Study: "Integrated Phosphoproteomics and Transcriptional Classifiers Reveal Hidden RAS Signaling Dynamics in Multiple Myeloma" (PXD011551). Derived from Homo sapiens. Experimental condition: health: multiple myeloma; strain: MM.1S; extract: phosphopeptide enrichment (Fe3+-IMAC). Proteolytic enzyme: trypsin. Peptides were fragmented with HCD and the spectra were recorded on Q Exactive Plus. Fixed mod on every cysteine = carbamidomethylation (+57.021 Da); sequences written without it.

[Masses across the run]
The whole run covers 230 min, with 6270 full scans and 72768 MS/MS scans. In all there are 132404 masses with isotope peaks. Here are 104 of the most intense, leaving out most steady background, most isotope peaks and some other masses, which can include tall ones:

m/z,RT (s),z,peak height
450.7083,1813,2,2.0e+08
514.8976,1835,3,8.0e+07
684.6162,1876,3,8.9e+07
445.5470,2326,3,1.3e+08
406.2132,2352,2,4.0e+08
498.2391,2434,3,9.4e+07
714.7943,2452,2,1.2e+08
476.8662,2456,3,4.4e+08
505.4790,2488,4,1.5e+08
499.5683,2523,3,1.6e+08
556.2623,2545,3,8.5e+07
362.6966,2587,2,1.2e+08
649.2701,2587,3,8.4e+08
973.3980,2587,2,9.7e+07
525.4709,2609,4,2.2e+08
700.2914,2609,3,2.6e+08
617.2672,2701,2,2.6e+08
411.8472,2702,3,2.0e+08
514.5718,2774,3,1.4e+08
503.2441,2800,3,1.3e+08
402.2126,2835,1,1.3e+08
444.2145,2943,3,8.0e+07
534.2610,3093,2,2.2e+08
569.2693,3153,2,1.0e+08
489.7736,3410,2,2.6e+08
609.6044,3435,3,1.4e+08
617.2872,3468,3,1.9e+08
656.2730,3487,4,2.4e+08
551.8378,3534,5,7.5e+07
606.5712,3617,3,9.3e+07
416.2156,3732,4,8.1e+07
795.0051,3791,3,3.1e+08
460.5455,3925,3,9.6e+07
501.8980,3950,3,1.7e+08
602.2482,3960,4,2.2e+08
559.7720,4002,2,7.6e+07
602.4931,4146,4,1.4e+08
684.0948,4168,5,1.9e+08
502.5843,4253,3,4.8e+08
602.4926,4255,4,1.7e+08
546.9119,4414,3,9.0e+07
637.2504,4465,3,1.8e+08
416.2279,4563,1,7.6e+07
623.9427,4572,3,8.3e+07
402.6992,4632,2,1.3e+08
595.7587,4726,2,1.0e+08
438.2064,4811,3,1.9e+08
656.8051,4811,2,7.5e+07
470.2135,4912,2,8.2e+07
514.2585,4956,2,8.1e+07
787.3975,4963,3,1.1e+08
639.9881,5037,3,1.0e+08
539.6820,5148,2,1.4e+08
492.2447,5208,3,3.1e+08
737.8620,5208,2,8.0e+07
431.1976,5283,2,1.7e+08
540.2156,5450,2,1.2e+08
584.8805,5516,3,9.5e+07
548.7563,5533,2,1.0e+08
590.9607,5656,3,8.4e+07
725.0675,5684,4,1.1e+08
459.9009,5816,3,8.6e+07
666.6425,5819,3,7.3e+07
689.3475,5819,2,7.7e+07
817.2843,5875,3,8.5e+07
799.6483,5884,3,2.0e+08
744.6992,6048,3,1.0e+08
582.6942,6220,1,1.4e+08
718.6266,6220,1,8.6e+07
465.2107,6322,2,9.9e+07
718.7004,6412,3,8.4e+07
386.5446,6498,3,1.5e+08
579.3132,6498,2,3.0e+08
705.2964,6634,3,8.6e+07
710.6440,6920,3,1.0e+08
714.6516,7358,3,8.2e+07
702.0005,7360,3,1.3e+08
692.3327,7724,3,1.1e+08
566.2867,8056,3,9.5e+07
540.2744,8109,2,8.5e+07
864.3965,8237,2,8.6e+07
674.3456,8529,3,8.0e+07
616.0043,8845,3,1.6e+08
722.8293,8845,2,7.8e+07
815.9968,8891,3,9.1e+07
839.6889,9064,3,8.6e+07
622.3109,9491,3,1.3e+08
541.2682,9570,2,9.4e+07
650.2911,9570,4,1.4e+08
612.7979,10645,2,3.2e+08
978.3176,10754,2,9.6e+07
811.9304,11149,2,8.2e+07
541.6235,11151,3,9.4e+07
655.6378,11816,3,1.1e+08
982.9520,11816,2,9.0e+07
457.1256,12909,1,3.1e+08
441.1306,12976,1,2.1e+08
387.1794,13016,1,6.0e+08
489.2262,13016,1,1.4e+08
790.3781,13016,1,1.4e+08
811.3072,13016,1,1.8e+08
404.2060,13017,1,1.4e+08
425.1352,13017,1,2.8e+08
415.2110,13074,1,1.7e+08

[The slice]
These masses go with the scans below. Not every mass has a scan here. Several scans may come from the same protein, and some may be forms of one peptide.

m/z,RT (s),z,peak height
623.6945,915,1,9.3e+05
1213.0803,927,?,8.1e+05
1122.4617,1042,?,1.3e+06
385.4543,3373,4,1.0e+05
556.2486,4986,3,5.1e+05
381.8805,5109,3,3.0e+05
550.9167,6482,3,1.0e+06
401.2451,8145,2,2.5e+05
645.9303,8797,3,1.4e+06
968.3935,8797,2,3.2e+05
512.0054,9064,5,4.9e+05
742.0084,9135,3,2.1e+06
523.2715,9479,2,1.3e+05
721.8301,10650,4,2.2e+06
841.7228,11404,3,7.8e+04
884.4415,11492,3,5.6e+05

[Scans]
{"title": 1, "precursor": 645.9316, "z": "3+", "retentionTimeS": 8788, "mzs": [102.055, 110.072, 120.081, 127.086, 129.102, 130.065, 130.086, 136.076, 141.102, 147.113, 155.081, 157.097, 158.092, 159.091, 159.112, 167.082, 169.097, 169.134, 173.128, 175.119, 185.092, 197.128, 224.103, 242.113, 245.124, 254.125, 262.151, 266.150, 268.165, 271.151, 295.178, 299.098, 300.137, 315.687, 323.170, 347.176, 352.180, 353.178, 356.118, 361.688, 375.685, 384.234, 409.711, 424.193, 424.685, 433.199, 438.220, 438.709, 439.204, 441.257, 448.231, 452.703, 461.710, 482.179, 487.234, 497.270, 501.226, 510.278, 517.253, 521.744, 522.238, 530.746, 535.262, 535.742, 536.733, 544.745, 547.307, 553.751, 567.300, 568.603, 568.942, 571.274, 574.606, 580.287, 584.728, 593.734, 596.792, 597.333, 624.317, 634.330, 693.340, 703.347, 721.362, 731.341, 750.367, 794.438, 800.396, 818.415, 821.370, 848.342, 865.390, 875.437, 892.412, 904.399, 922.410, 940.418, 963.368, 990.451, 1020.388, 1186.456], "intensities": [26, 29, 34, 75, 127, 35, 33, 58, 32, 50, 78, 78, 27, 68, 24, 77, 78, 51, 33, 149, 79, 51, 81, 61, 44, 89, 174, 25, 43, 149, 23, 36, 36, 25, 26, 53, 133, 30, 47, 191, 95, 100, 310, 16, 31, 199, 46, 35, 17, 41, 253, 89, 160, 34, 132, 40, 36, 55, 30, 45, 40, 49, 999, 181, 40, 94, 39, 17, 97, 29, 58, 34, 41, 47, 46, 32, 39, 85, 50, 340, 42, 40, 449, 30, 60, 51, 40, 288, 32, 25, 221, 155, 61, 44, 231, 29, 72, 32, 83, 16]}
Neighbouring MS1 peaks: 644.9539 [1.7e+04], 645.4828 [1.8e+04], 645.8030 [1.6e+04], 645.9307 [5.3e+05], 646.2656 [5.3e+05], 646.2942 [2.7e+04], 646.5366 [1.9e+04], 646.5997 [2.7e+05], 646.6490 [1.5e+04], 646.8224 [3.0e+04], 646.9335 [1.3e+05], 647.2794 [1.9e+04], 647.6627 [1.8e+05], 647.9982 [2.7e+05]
Peak labels: 175.119 y1 +R; 262.151 y2 +S; 448.231 y3 +W; 535.262 y4 +S; 634.330 y5 +V; 721.362 y6 +S; 818.415 y7 +P; 409.711 y7²⁺; 875.437 y8 +G; 438.220 y8²⁺; 271.151 b2 +NR; 384.234 b3 +L; 441.257 b4 +G; 158.092 y1-NH3; 245.124 y2-NH3; 517.253 y4-H2O; 703.347 y6-H2O; 352.180 y6-H2O²⁺; 254.125 b2-NH3; 510.278 b5-H3PO4; 567.300 b6-H3PO4; 624.317 b7-H3PO4; 848.342 b9-H3PO4; 963.368 b10-H3PO4; 1020.388 b11-H3PO4; 127.086 int. GP-CO; 155.081 int. GP; 157.097 int. PS-CO; 167.082 int. PS-H2O; 185.092 int. PS; 224.103 int. GPS-H2O; 242.113 int. GPS; 159.091 immonium W
Peptide matches:
#1 NRLGS[+79.9663]GGS[+79.9663]GDGPSVSWSR [99%]

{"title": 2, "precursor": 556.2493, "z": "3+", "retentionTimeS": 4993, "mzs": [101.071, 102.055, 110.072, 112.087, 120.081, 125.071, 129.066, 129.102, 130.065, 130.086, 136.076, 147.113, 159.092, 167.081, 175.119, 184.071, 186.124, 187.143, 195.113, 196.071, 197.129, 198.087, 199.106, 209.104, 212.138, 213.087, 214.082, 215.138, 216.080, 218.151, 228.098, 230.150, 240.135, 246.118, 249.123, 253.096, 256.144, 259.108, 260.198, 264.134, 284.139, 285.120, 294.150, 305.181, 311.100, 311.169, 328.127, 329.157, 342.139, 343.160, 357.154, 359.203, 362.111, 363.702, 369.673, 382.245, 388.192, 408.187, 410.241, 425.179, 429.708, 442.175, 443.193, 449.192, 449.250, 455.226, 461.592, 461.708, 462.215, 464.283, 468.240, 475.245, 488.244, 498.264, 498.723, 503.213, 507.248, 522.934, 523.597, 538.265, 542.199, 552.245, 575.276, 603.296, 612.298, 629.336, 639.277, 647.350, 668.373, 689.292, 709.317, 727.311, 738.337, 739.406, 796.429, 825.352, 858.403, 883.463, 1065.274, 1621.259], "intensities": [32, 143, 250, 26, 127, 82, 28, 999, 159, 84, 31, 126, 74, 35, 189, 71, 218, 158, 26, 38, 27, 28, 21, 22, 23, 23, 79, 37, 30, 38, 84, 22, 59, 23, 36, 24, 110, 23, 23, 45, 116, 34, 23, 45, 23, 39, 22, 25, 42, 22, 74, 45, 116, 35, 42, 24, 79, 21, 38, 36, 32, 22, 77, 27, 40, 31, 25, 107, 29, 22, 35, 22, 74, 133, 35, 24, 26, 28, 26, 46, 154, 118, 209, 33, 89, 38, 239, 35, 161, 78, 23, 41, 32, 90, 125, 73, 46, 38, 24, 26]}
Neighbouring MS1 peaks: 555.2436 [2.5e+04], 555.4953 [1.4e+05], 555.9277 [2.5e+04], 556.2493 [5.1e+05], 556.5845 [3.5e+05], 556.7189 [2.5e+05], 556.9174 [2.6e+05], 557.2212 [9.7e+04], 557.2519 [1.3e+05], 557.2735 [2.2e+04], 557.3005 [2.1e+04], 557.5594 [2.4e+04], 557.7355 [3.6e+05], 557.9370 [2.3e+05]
Peak labels: 147.113 y1 +K; 294.150 y2 +M[+15.9949]; 408.187 y3 +N; 552.245 y5 +GS; 639.277 y6 +S; 825.352 y7 +W; 461.708 y8²⁺ +P; 186.124 b2 +GK; 129.102 y1-H2O; 130.086 y1-NH3; 230.150 y2-CH4SO; 488.244 y5-CH4SO; 575.276 y6-CH4SO; 429.708 y8-CH4SO²⁺; 449.250 b5-H3PO4; 647.350 b7-H3PO4; 727.311 b7-H2O; 159.092 immonium W
Peptide matches:
#1 GKPPS[+79.9663]PTPWSGSNM[+15.9949]K [85%]
#2 GKPPSPT[+79.9663]PWSGSNM[+15.9949]K [15%]
Positional isomers that this scan does not fully resolve.

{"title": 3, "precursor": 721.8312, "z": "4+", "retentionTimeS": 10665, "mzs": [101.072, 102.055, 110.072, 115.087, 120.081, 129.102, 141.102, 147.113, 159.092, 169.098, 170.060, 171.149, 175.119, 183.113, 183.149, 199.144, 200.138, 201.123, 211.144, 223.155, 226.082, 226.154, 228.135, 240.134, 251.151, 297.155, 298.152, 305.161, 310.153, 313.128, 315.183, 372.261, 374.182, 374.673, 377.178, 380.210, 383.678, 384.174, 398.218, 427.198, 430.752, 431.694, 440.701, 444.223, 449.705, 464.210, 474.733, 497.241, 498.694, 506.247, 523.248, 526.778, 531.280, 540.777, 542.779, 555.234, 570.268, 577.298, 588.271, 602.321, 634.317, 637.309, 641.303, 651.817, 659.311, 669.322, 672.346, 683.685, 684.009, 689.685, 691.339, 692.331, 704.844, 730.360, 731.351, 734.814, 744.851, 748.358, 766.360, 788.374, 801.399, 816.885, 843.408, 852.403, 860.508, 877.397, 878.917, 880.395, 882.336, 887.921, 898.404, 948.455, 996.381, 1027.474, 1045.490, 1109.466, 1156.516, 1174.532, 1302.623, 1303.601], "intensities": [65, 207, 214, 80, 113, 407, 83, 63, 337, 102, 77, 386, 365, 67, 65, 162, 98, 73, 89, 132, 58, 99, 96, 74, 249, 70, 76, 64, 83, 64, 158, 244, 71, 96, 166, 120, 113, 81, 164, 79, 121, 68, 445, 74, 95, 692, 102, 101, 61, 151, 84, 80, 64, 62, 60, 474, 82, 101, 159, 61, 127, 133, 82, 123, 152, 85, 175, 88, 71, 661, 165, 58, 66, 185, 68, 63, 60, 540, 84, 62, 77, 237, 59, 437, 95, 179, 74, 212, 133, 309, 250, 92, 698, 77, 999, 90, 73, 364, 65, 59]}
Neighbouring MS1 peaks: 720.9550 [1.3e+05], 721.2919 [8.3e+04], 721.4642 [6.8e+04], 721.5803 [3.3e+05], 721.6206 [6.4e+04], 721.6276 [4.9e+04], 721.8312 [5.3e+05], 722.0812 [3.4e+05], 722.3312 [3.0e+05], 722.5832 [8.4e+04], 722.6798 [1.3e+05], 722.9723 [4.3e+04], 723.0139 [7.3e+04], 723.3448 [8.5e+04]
Peak labels: none
Peptide matches: unknown

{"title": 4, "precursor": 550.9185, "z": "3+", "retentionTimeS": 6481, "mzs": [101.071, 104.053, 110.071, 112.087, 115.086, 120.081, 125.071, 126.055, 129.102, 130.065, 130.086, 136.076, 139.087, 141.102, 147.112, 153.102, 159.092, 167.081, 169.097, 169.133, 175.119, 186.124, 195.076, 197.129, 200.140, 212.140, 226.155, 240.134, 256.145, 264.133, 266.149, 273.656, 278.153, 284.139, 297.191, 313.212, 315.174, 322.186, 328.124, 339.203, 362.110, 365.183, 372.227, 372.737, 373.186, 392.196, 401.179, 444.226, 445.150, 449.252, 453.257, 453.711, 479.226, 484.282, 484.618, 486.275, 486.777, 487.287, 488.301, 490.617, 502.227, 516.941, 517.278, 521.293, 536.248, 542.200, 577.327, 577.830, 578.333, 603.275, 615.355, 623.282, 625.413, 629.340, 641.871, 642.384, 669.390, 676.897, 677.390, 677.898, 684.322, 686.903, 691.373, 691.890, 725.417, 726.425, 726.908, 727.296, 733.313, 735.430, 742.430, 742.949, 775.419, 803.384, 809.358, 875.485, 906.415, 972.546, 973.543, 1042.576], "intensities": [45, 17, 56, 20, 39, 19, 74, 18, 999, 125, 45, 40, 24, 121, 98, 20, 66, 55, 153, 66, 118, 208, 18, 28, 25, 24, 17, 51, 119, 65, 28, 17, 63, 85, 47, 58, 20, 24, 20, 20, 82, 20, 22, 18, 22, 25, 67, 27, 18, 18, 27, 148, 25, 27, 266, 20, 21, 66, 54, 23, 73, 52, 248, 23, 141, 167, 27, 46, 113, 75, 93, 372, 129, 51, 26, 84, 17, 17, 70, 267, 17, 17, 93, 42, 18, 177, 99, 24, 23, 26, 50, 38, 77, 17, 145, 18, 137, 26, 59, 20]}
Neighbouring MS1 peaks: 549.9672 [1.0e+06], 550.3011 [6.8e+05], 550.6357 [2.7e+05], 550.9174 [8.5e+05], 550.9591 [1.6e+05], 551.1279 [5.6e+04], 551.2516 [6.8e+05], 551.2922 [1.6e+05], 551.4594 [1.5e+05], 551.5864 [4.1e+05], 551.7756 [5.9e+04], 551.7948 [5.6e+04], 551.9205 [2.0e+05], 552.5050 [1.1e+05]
Compared with scan 2, this peptide measures about 15.99 Da lighter. Recurring here: scan 2's b2 and y1. Shifted by that mass: scan 2's y2 to 278.153, y3 to 392.196, y5 to 536.248, y6 to 623.282, y7 to 809.358.
Peak labels: 147.112 y1 +K; 278.153 y2 +M; 392.196 y3 +N; 479.226 y4 +S; 536.248 y5 +G; 623.282 y6 +S; 809.358 y7 +W; 906.415 y8 +P; 453.711 y8²⁺; 733.313 y13²⁺; 186.124 b2 +GK; 129.102 y1-H2O; 130.086 y1-NH3; 684.322 y13-H3PO4²⁺; 169.097 b2-NH3; 266.149 b3-NH3; 449.252 b5-H3PO4; 273.656 b6-H3PO4²⁺; 362.110 int. PPS[+79.9663]; 104.053 immonium M; 159.092 immonium W
Peptide matches:
#1 GKPPS[+79.9663]PTPWSGSNMK [90%]
#2 GKPPSPT[+79.9663]PWSGSNMK [5%]
Positional isomers that this scan does not fully resolve.

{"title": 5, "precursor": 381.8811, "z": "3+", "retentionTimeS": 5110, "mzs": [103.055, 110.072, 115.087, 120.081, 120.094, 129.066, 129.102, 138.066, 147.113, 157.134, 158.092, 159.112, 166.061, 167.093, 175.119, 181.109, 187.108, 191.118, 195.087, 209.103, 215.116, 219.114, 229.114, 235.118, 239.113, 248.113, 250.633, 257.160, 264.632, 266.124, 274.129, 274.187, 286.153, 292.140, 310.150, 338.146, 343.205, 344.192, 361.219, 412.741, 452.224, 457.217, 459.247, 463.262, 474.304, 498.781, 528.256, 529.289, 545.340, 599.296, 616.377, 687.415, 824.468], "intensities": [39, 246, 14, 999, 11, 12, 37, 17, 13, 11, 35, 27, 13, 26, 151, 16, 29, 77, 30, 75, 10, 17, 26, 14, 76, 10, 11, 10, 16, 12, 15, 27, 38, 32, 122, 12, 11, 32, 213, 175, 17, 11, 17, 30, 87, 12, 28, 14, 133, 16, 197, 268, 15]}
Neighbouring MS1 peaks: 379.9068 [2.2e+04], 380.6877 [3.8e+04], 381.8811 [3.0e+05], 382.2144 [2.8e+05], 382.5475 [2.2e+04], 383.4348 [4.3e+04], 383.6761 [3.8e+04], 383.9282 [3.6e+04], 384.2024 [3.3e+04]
Peak labels: 175.119 y1 +R; 274.187 y2 +V; 361.219 y3 +S; 474.304 y4 +L; 545.340 y5 +A; 616.377 y6 +A; 687.415 y7 +A; 824.468 y8 +H; 412.741 y8²⁺; 463.262 y9²⁺ +T; 498.781 y10²⁺ +A; 219.114 b2 +FA; 457.217 b4 +TH; 229.114 b4²⁺; 528.256 b5 +A; 264.632 b5²⁺; 599.296 b6 +A; 158.092 y1-NH3; 257.160 y2-NH3; 343.205 y3-H2O; 344.192 y3-NH3; 191.118 a2; 159.112 int. SV-CO; 181.109 int. HA-CO; 187.108 int. SV; 209.103 int. HA; 239.113 int. TH; 292.140 int. ATH-H2O; 310.150 int. ATH; 110.072 immonium H; 120.081 immonium F
Peptide matches:
#1 FATHAAALSVR [99%]

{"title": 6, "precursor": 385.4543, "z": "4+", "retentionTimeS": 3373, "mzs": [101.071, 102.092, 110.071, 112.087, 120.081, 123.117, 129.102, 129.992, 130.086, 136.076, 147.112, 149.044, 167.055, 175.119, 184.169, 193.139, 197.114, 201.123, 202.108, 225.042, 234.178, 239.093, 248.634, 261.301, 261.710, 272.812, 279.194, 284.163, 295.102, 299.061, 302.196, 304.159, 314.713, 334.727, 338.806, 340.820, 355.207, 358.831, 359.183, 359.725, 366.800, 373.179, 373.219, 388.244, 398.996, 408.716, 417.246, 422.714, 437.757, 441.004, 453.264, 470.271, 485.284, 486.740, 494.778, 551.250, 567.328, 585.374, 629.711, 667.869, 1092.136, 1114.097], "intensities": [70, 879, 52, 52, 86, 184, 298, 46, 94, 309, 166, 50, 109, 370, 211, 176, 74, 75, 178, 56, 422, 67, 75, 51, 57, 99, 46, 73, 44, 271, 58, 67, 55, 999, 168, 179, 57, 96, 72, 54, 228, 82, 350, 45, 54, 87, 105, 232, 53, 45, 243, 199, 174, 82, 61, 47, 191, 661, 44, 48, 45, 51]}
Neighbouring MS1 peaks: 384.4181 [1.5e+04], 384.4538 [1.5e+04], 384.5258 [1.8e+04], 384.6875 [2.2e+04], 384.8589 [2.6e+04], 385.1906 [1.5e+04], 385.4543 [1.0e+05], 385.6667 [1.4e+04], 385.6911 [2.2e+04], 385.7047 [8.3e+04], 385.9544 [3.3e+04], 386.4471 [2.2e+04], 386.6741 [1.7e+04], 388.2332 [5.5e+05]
Peak labels: 175.119 y1 +R; 373.219 y3 +PT; 470.271 y4 +P; 567.328 y5 +P; 284.163 y5²⁺; 494.778 y9²⁺; 551.250 b4; 373.179 b6²⁺ +PP; 422.714 b7²⁺ +V; 486.740 b8²⁺ +Q; 355.207 y3-H2O; 453.264 b4-H3PO4; 437.757 b8-H3PO4²⁺; 101.071 immonium Q; 112.087 immonium R-NH3
Peptide matches:
#1 GRRT[+79.9663]PPVQPPPTR [99%]

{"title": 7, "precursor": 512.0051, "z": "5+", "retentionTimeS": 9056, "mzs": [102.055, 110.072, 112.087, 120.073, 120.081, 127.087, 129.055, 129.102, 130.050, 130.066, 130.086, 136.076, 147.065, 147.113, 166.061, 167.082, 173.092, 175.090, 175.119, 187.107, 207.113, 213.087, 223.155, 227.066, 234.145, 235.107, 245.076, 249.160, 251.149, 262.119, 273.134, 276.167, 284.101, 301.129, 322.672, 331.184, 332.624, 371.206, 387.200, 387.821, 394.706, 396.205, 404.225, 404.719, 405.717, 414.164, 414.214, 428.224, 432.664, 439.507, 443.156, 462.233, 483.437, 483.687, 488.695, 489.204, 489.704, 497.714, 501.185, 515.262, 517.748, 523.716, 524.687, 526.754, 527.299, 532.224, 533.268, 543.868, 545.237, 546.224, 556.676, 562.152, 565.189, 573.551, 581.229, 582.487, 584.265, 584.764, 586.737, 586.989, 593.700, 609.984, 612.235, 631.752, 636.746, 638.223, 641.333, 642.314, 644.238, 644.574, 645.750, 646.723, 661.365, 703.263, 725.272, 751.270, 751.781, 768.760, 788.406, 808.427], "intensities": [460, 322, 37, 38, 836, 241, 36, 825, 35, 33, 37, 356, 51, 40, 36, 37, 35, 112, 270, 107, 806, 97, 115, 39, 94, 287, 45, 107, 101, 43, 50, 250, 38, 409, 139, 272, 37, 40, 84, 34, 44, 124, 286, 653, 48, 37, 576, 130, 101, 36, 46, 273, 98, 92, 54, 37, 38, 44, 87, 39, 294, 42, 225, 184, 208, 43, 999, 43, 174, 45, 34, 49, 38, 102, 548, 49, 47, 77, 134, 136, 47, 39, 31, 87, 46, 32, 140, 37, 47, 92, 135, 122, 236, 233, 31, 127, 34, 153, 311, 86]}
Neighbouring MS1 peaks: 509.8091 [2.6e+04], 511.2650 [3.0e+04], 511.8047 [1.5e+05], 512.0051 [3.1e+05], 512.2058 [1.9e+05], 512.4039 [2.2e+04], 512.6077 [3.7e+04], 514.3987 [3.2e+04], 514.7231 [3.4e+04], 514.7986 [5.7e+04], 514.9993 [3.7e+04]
Peak labels: none
Peptide matches: no confident match

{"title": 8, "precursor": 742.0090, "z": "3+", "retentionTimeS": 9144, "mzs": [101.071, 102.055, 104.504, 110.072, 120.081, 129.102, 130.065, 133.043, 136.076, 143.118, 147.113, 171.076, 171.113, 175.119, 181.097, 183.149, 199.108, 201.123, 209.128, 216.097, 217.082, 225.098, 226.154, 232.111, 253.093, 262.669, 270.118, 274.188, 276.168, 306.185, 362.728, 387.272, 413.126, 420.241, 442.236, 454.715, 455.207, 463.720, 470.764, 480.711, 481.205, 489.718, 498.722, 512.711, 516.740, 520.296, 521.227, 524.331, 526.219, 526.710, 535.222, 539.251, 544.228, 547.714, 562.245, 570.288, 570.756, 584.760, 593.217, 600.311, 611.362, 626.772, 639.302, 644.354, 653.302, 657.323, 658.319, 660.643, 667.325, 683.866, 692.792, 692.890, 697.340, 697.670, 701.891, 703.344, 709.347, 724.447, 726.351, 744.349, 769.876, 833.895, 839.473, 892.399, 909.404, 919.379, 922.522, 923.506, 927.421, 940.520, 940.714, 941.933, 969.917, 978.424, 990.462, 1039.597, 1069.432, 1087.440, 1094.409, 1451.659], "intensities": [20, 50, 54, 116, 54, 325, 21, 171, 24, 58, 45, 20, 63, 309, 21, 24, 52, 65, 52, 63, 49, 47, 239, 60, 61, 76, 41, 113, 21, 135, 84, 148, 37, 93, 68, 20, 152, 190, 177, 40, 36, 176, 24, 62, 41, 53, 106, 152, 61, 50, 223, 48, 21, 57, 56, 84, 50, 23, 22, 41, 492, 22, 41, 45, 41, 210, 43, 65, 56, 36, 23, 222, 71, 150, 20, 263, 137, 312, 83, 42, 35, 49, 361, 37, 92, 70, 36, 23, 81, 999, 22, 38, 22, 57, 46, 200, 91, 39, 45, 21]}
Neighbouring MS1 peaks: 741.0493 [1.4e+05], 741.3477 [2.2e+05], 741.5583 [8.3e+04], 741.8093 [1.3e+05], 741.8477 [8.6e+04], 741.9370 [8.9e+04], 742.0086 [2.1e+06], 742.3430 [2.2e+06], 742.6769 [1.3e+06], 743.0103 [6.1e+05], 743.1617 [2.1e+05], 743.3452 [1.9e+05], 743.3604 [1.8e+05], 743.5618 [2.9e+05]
Peak labels: 175.119 y1 +R; 274.188 y2 +V; 387.272 y3 +L; 524.331 y4 +H; 262.669 y4²⁺; 611.362 y5 +S; 306.185 y5²⁺; 724.447 y6 +I; 362.728 y6²⁺; 839.473 y7 +D; 420.241 y7²⁺; 940.520 y8 +T; 470.764 y8²⁺; 1039.597 y9 +V; 520.296 y9²⁺; 600.311 y10²⁺ +C; 226.154 b2 +KP; 570.288 b6; 657.323 b7 +S; 744.349 b8 +S; 593.217 b11²⁺ +S[+79.9663]NC; 919.379 b17²⁺; 209.128 b2-NH3; 927.421 b10-H3PO4; 1087.440 b11-H3PO4; 544.228 b11-H3PO4²⁺; 709.347 precursor-H3PO4³⁺; 171.113 int. PT-CO; 181.097 int. PT-H2O; 199.108 int. PT; 201.123 int. VT; 216.097 int. GAS; 217.082 int. TD; 225.098 int. SH; 110.072 immonium H; 133.043 immonium C(cam)
Peptide matches:
#1 KPTDGASSS[+79.9663]NCVTDISHLVR [75%]
#2 KPTDGASS[+79.9663]SNCVTDISHLVR [15%]
#3 KPTDGAS[+79.9663]SSNCVTDISHLVR [5%]
Positional isomers that this scan does not fully resolve.

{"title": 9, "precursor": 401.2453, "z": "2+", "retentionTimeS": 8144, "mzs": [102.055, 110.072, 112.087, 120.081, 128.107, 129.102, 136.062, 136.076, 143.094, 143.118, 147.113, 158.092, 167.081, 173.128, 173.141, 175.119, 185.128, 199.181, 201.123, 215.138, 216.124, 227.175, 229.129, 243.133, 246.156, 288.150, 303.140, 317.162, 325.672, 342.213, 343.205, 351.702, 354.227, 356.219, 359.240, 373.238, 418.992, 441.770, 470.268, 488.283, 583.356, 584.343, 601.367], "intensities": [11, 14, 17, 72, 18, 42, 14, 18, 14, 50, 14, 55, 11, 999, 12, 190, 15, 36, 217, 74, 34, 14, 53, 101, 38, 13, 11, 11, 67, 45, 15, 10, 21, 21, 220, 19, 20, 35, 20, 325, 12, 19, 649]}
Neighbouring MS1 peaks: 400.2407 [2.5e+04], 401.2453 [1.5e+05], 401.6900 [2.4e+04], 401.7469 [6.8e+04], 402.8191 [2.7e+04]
Peak labels: 175.119 y1 +R; 246.156 y2 +A; 359.240 y3 +L; 488.283 y4 +E; 601.367 y5 +L; 201.123 b2 +SL; 158.092 y1-NH3; 229.129 y2-NH3; 342.213 y3-NH3; 470.268 y4-H2O; 583.356 y5-H2O; 584.343 y5-NH3; 173.128 a2; 185.128 int. LA; 199.181 int. LL-CO; 215.138 int. LE-CO; 227.175 int. LL; 243.133 int. LE; 356.219 int. LLE; 102.055 immonium E; 112.087 immonium R-NH3
Peptide matches:
#1 SLLELAR [95%]

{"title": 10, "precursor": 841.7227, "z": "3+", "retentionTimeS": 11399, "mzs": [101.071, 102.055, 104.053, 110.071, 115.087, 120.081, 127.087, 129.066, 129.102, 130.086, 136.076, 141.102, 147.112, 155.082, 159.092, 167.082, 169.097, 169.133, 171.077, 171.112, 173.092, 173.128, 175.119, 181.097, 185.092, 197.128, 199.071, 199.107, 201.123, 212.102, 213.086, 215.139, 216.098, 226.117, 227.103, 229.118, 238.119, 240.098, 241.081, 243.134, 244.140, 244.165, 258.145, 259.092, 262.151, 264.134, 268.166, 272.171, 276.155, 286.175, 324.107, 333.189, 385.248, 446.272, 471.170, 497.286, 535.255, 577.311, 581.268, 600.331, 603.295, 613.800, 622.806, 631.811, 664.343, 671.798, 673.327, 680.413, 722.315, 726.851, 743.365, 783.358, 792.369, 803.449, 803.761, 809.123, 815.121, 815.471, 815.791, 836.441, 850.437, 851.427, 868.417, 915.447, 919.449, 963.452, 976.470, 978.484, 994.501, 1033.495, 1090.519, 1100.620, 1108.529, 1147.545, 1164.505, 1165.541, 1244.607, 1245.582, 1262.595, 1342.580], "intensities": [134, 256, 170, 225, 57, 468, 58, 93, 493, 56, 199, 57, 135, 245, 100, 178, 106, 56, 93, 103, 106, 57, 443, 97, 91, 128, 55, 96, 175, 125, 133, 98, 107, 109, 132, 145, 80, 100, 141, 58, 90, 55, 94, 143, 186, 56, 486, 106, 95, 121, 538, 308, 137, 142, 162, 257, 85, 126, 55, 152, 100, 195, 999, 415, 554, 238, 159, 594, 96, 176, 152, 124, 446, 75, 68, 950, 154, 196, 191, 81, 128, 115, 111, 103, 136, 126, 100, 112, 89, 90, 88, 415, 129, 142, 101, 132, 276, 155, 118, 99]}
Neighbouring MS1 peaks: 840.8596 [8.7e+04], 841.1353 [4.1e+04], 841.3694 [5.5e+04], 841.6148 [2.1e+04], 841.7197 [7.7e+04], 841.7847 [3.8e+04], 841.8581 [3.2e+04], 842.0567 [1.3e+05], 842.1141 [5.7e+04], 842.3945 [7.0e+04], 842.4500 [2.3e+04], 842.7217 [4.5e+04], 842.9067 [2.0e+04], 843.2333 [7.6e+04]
Peak labels: 175.119 y1 +R; 262.151 y2 +S; 333.189 y3 +A; 446.272 y4 +I; 577.311 y5 +M; 664.343 y6 +S; 850.437 y8 +SV; 1342.580 y14; 671.798 y14²⁺; 722.315 y15²⁺ +T; 173.092 b2 +AT; 286.175 b3 +L; 385.248 b4 +V; 244.140 y2-H2O; 1033.495 y11-H3PO4; 1090.519 y12-H3PO4; 1147.545 y13-H3PO4; 1244.607 y14-H3PO4; 622.806 y14-H3PO4²⁺; 673.327 y15-H3PO4²⁺; 155.082 b2-H2O; 268.166 b3-H2O; 915.447 b10-H2O; 212.102 int. PGG; 102.055 immonium E; 104.053 immonium M; 120.081 immonium F
Peptide matches:
#1 ATLVESSTSGFTPGGGGS[+79.9663]SVSMIASR [80%]
#2 ATLVESSTSGFT[+79.9663]PGGGGSSVSMIASR [10%]
#3 ATLVESSTSGFTPGGGGSS[+79.9663]VSMIASR [5%]
Positional isomers that this scan does not fully resolve.

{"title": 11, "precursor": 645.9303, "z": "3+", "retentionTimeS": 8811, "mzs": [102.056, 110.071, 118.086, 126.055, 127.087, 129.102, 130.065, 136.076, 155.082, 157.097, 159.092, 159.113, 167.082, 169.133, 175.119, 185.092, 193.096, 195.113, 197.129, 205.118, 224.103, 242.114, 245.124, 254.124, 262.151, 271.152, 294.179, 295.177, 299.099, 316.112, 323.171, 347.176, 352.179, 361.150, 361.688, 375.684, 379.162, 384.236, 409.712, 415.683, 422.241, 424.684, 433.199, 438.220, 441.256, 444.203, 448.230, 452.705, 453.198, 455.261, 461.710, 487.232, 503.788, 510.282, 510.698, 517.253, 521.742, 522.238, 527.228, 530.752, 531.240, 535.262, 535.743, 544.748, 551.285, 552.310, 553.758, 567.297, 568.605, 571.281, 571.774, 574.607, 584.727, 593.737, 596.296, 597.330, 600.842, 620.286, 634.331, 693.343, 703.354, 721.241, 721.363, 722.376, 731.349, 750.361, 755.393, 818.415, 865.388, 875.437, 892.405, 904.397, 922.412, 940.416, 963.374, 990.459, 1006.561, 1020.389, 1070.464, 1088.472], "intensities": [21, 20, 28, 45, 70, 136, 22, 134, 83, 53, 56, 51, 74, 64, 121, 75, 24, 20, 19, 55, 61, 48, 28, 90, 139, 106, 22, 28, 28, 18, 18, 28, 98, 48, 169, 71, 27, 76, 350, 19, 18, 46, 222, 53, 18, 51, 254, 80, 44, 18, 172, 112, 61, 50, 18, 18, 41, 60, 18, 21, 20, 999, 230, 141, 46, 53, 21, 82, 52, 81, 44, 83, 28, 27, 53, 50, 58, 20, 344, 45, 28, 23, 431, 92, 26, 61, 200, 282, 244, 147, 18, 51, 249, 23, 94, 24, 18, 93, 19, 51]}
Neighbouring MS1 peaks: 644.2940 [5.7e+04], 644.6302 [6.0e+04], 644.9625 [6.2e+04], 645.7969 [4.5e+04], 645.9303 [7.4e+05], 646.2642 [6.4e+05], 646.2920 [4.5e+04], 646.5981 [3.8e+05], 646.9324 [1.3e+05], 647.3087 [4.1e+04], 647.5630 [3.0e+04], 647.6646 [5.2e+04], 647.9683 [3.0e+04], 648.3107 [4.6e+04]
The same precursor as scan 1 and at about the same time. Shared peaks include that scan's y3, y4, y5, y6, y7, y7²⁺, y8 and y8²⁺.
Peak labels: 175.119 y1 +R; 262.151 y2 +S; 448.230 y3 +W; 535.262 y4 +S; 634.331 y5 +V; 721.363 y6 +S; 818.415 y7 +P; 409.712 y7²⁺; 875.437 y8 +G; 438.220 y8²⁺; 990.459 y9 +D; 271.152 b2 +NR; 384.236 b3 +L; 441.256 b4 +G; 245.124 y2-NH3; 517.253 y4-H2O; 703.354 y6-H2O; 352.179 y6-H2O²⁺; 254.124 b2-NH3; 510.282 b5-H3PO4; 567.297 b6-H3PO4; 963.374 b10-H3PO4; 1020.389 b11-H3PO4; 510.698 b11-H3PO4²⁺; 127.087 int. GP-CO; 155.082 int. GP; 157.097 int. PS-CO; 167.082 int. PS-H2O; 185.092 int. PS; 224.103 int. GPS-H2O; 242.114 int. GPS; 361.150 int. SWS; 159.092 immonium W
Peptide matches:
#1 NRLGS[+79.9663]GGS[+79.9663]GDGPSVSWSR [99%]

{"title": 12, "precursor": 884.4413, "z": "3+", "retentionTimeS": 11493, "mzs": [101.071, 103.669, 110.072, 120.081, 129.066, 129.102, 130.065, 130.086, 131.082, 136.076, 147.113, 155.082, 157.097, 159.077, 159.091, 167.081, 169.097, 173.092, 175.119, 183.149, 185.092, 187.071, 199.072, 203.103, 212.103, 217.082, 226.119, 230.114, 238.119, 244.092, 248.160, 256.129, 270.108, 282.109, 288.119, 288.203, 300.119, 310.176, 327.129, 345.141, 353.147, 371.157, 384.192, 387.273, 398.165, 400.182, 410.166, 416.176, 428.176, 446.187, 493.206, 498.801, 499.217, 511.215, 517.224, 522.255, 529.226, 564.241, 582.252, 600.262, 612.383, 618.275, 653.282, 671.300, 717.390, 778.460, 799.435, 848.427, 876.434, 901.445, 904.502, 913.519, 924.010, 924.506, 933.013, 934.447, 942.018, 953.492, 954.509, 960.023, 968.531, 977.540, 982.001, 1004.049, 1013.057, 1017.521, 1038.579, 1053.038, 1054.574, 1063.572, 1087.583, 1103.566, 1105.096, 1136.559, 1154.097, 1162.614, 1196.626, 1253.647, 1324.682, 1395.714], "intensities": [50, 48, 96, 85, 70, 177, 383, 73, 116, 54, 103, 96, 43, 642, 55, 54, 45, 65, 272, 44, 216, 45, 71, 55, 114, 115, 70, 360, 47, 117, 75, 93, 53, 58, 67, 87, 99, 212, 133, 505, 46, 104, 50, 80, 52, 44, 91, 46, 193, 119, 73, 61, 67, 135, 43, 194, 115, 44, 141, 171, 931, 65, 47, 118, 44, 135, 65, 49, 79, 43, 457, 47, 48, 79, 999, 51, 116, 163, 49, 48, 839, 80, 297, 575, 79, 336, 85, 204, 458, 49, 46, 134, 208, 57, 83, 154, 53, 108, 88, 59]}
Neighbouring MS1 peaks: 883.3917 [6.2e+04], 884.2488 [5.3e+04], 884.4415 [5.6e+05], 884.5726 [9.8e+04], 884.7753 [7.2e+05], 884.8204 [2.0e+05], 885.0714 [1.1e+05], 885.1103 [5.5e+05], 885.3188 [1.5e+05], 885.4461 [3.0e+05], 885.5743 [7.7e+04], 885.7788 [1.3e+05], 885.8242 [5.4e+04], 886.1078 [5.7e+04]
Peak labels: 175.119 y1 +R; 288.203 y2 +L; 387.273 y3 +V; 612.383 y6 +PGA; 876.434 y8 +PS[+79.9663]; 1136.559 y10 +PY; 848.427 y14²⁺; 953.492 y16²⁺ +PL; 982.001 y17²⁺ +G; 1017.521 y18²⁺ +A; 1053.038 y19²⁺ +A; 1103.566 y20²⁺ +T; 1154.097 y21²⁺ +T; 159.077 b2 +TG; 230.114 b3 +A; 345.141 b4 +D; 446.187 b5 +T; 618.275 b7 +TA; 778.460 y8-H3PO4; 1038.579 y10-H3PO4; 799.435 y14-H3PO4²⁺; 904.502 y16-H3PO4²⁺; 933.013 y17-H3PO4²⁺; 968.531 y18-H3PO4²⁺; 1004.049 y19-H3PO4²⁺; 1054.574 y20-H3PO4²⁺; 1105.096 y21-H3PO4²⁺; 1162.614 y22-H3PO4²⁺; 212.103 b3-H2O; 327.129 b4-H2O; 428.176 b5-H2O; 529.226 b6-H2O; 600.262 b7-H2O; 671.300 b8-H2O; 131.082 a2; 129.066 int. GA; 155.082 int. GP; 173.092 int. TA; 185.092 int. TT-H2O; 187.071 int. AD; 199.072 int. DT-H2O; 203.103 int. TT; 217.082 int. DT; 226.119 int. AGP; 244.092 int. GAD; 270.108 int. ADT-H2O; 288.119 int. ADT; 101.071 immonium Q; 120.081 immonium F; 136.076 immonium Y
Peptide matches:
#1 TGADTTAAGPLFQQRPYPS[+79.9663]PGAVLR [99%]

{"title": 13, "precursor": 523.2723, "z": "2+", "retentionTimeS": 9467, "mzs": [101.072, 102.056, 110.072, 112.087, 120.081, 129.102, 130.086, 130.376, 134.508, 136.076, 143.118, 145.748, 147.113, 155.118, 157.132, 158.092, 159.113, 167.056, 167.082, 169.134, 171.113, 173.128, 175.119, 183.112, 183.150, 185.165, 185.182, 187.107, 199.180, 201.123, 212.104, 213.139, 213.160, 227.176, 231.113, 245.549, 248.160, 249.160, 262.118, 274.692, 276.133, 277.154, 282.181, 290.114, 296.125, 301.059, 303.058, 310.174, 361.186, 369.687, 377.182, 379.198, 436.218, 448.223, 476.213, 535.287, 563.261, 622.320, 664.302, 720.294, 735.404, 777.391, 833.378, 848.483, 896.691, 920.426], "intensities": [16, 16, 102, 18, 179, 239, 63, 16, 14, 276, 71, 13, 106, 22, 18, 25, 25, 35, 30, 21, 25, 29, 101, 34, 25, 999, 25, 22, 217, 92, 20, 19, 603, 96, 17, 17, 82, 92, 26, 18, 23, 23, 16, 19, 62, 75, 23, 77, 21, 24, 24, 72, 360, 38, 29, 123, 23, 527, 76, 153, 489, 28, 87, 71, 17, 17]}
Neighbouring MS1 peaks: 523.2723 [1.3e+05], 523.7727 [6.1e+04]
Peak labels: 147.113 y1 +K; 310.174 y2 +Y; 720.294 y6; 833.378 y7 +I; 213.160 b2 +VL; 129.102 y1-H2O; 130.086 y1-NH3; 379.198 y3-H3PO4; 436.218 y4-H3PO4; 535.287 y5-H3PO4; 622.320 y6-H3PO4; 735.404 y7-H3PO4; 848.483 y8-H3PO4; 185.165 a2; 159.113 int. SV-CO; 173.128 int. IS-CO; 183.112 int. IS-H2O; 187.107 int. SV; 199.180 int. LI-CO; 201.123 int. IS; 227.176 int. LI; 136.076 immonium Y
Peptide matches:
#1 VLISVGS[+79.9663]YK [99%]

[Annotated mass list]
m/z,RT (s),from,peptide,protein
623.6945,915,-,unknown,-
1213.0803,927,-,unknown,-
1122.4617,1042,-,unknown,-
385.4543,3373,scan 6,GRRT[+79.9663]PPVQPPPTR,CCDC61
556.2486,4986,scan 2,GKPPS[+79.9663]PTPWSGSNM[+15.9949]K (site uncertain),CCDC61
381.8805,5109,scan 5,FATHAAALSVR,SFPQ
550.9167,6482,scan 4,GKPPS[+79.9663]PTPWSGSNMK (site uncertain),CCDC61
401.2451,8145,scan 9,SLLELAR,NASP
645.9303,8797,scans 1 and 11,NRLGS[+79.9663]GGS[+79.9663]GDGPSVSWSR,CCDC61
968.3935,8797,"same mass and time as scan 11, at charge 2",NRLGS[+79.9663]GGS[+79.9663]GDGPSVSWSR,CCDC61
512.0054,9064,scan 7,unknown,-
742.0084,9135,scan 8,KPTDGASSS[+79.9663]NCVTDISHLVR (site uncertain),NASP
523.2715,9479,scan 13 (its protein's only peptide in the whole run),VLISVGS[+79.9663]YK,SMCR8 (rests on one peptide)
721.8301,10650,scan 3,unknown,-
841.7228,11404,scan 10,ATLVESSTSGFTPGGGGS[+79.9663]SVSMIASR (site uncertain),NASP
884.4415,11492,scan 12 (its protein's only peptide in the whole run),TGADTTAAGPLFQQRPYPS[+79.9663]PGAVLR,PQBP1 (rests on one peptide)

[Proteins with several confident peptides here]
- Scans 1, 2, 4, 6 and 11: 3 peptides of Centrosomal protein CCDC61 (CCDC61, Q9Y6R9). These scans cover residues 282-294, 369-386 and 443-457 of its 512 residues.
- Scans 8, 9 and 10: 3 peptides of Nuclear autoantigenic sperm protein (NASP, P49321). These scans cover residues 94-100 and 672-717 of its 788 residues.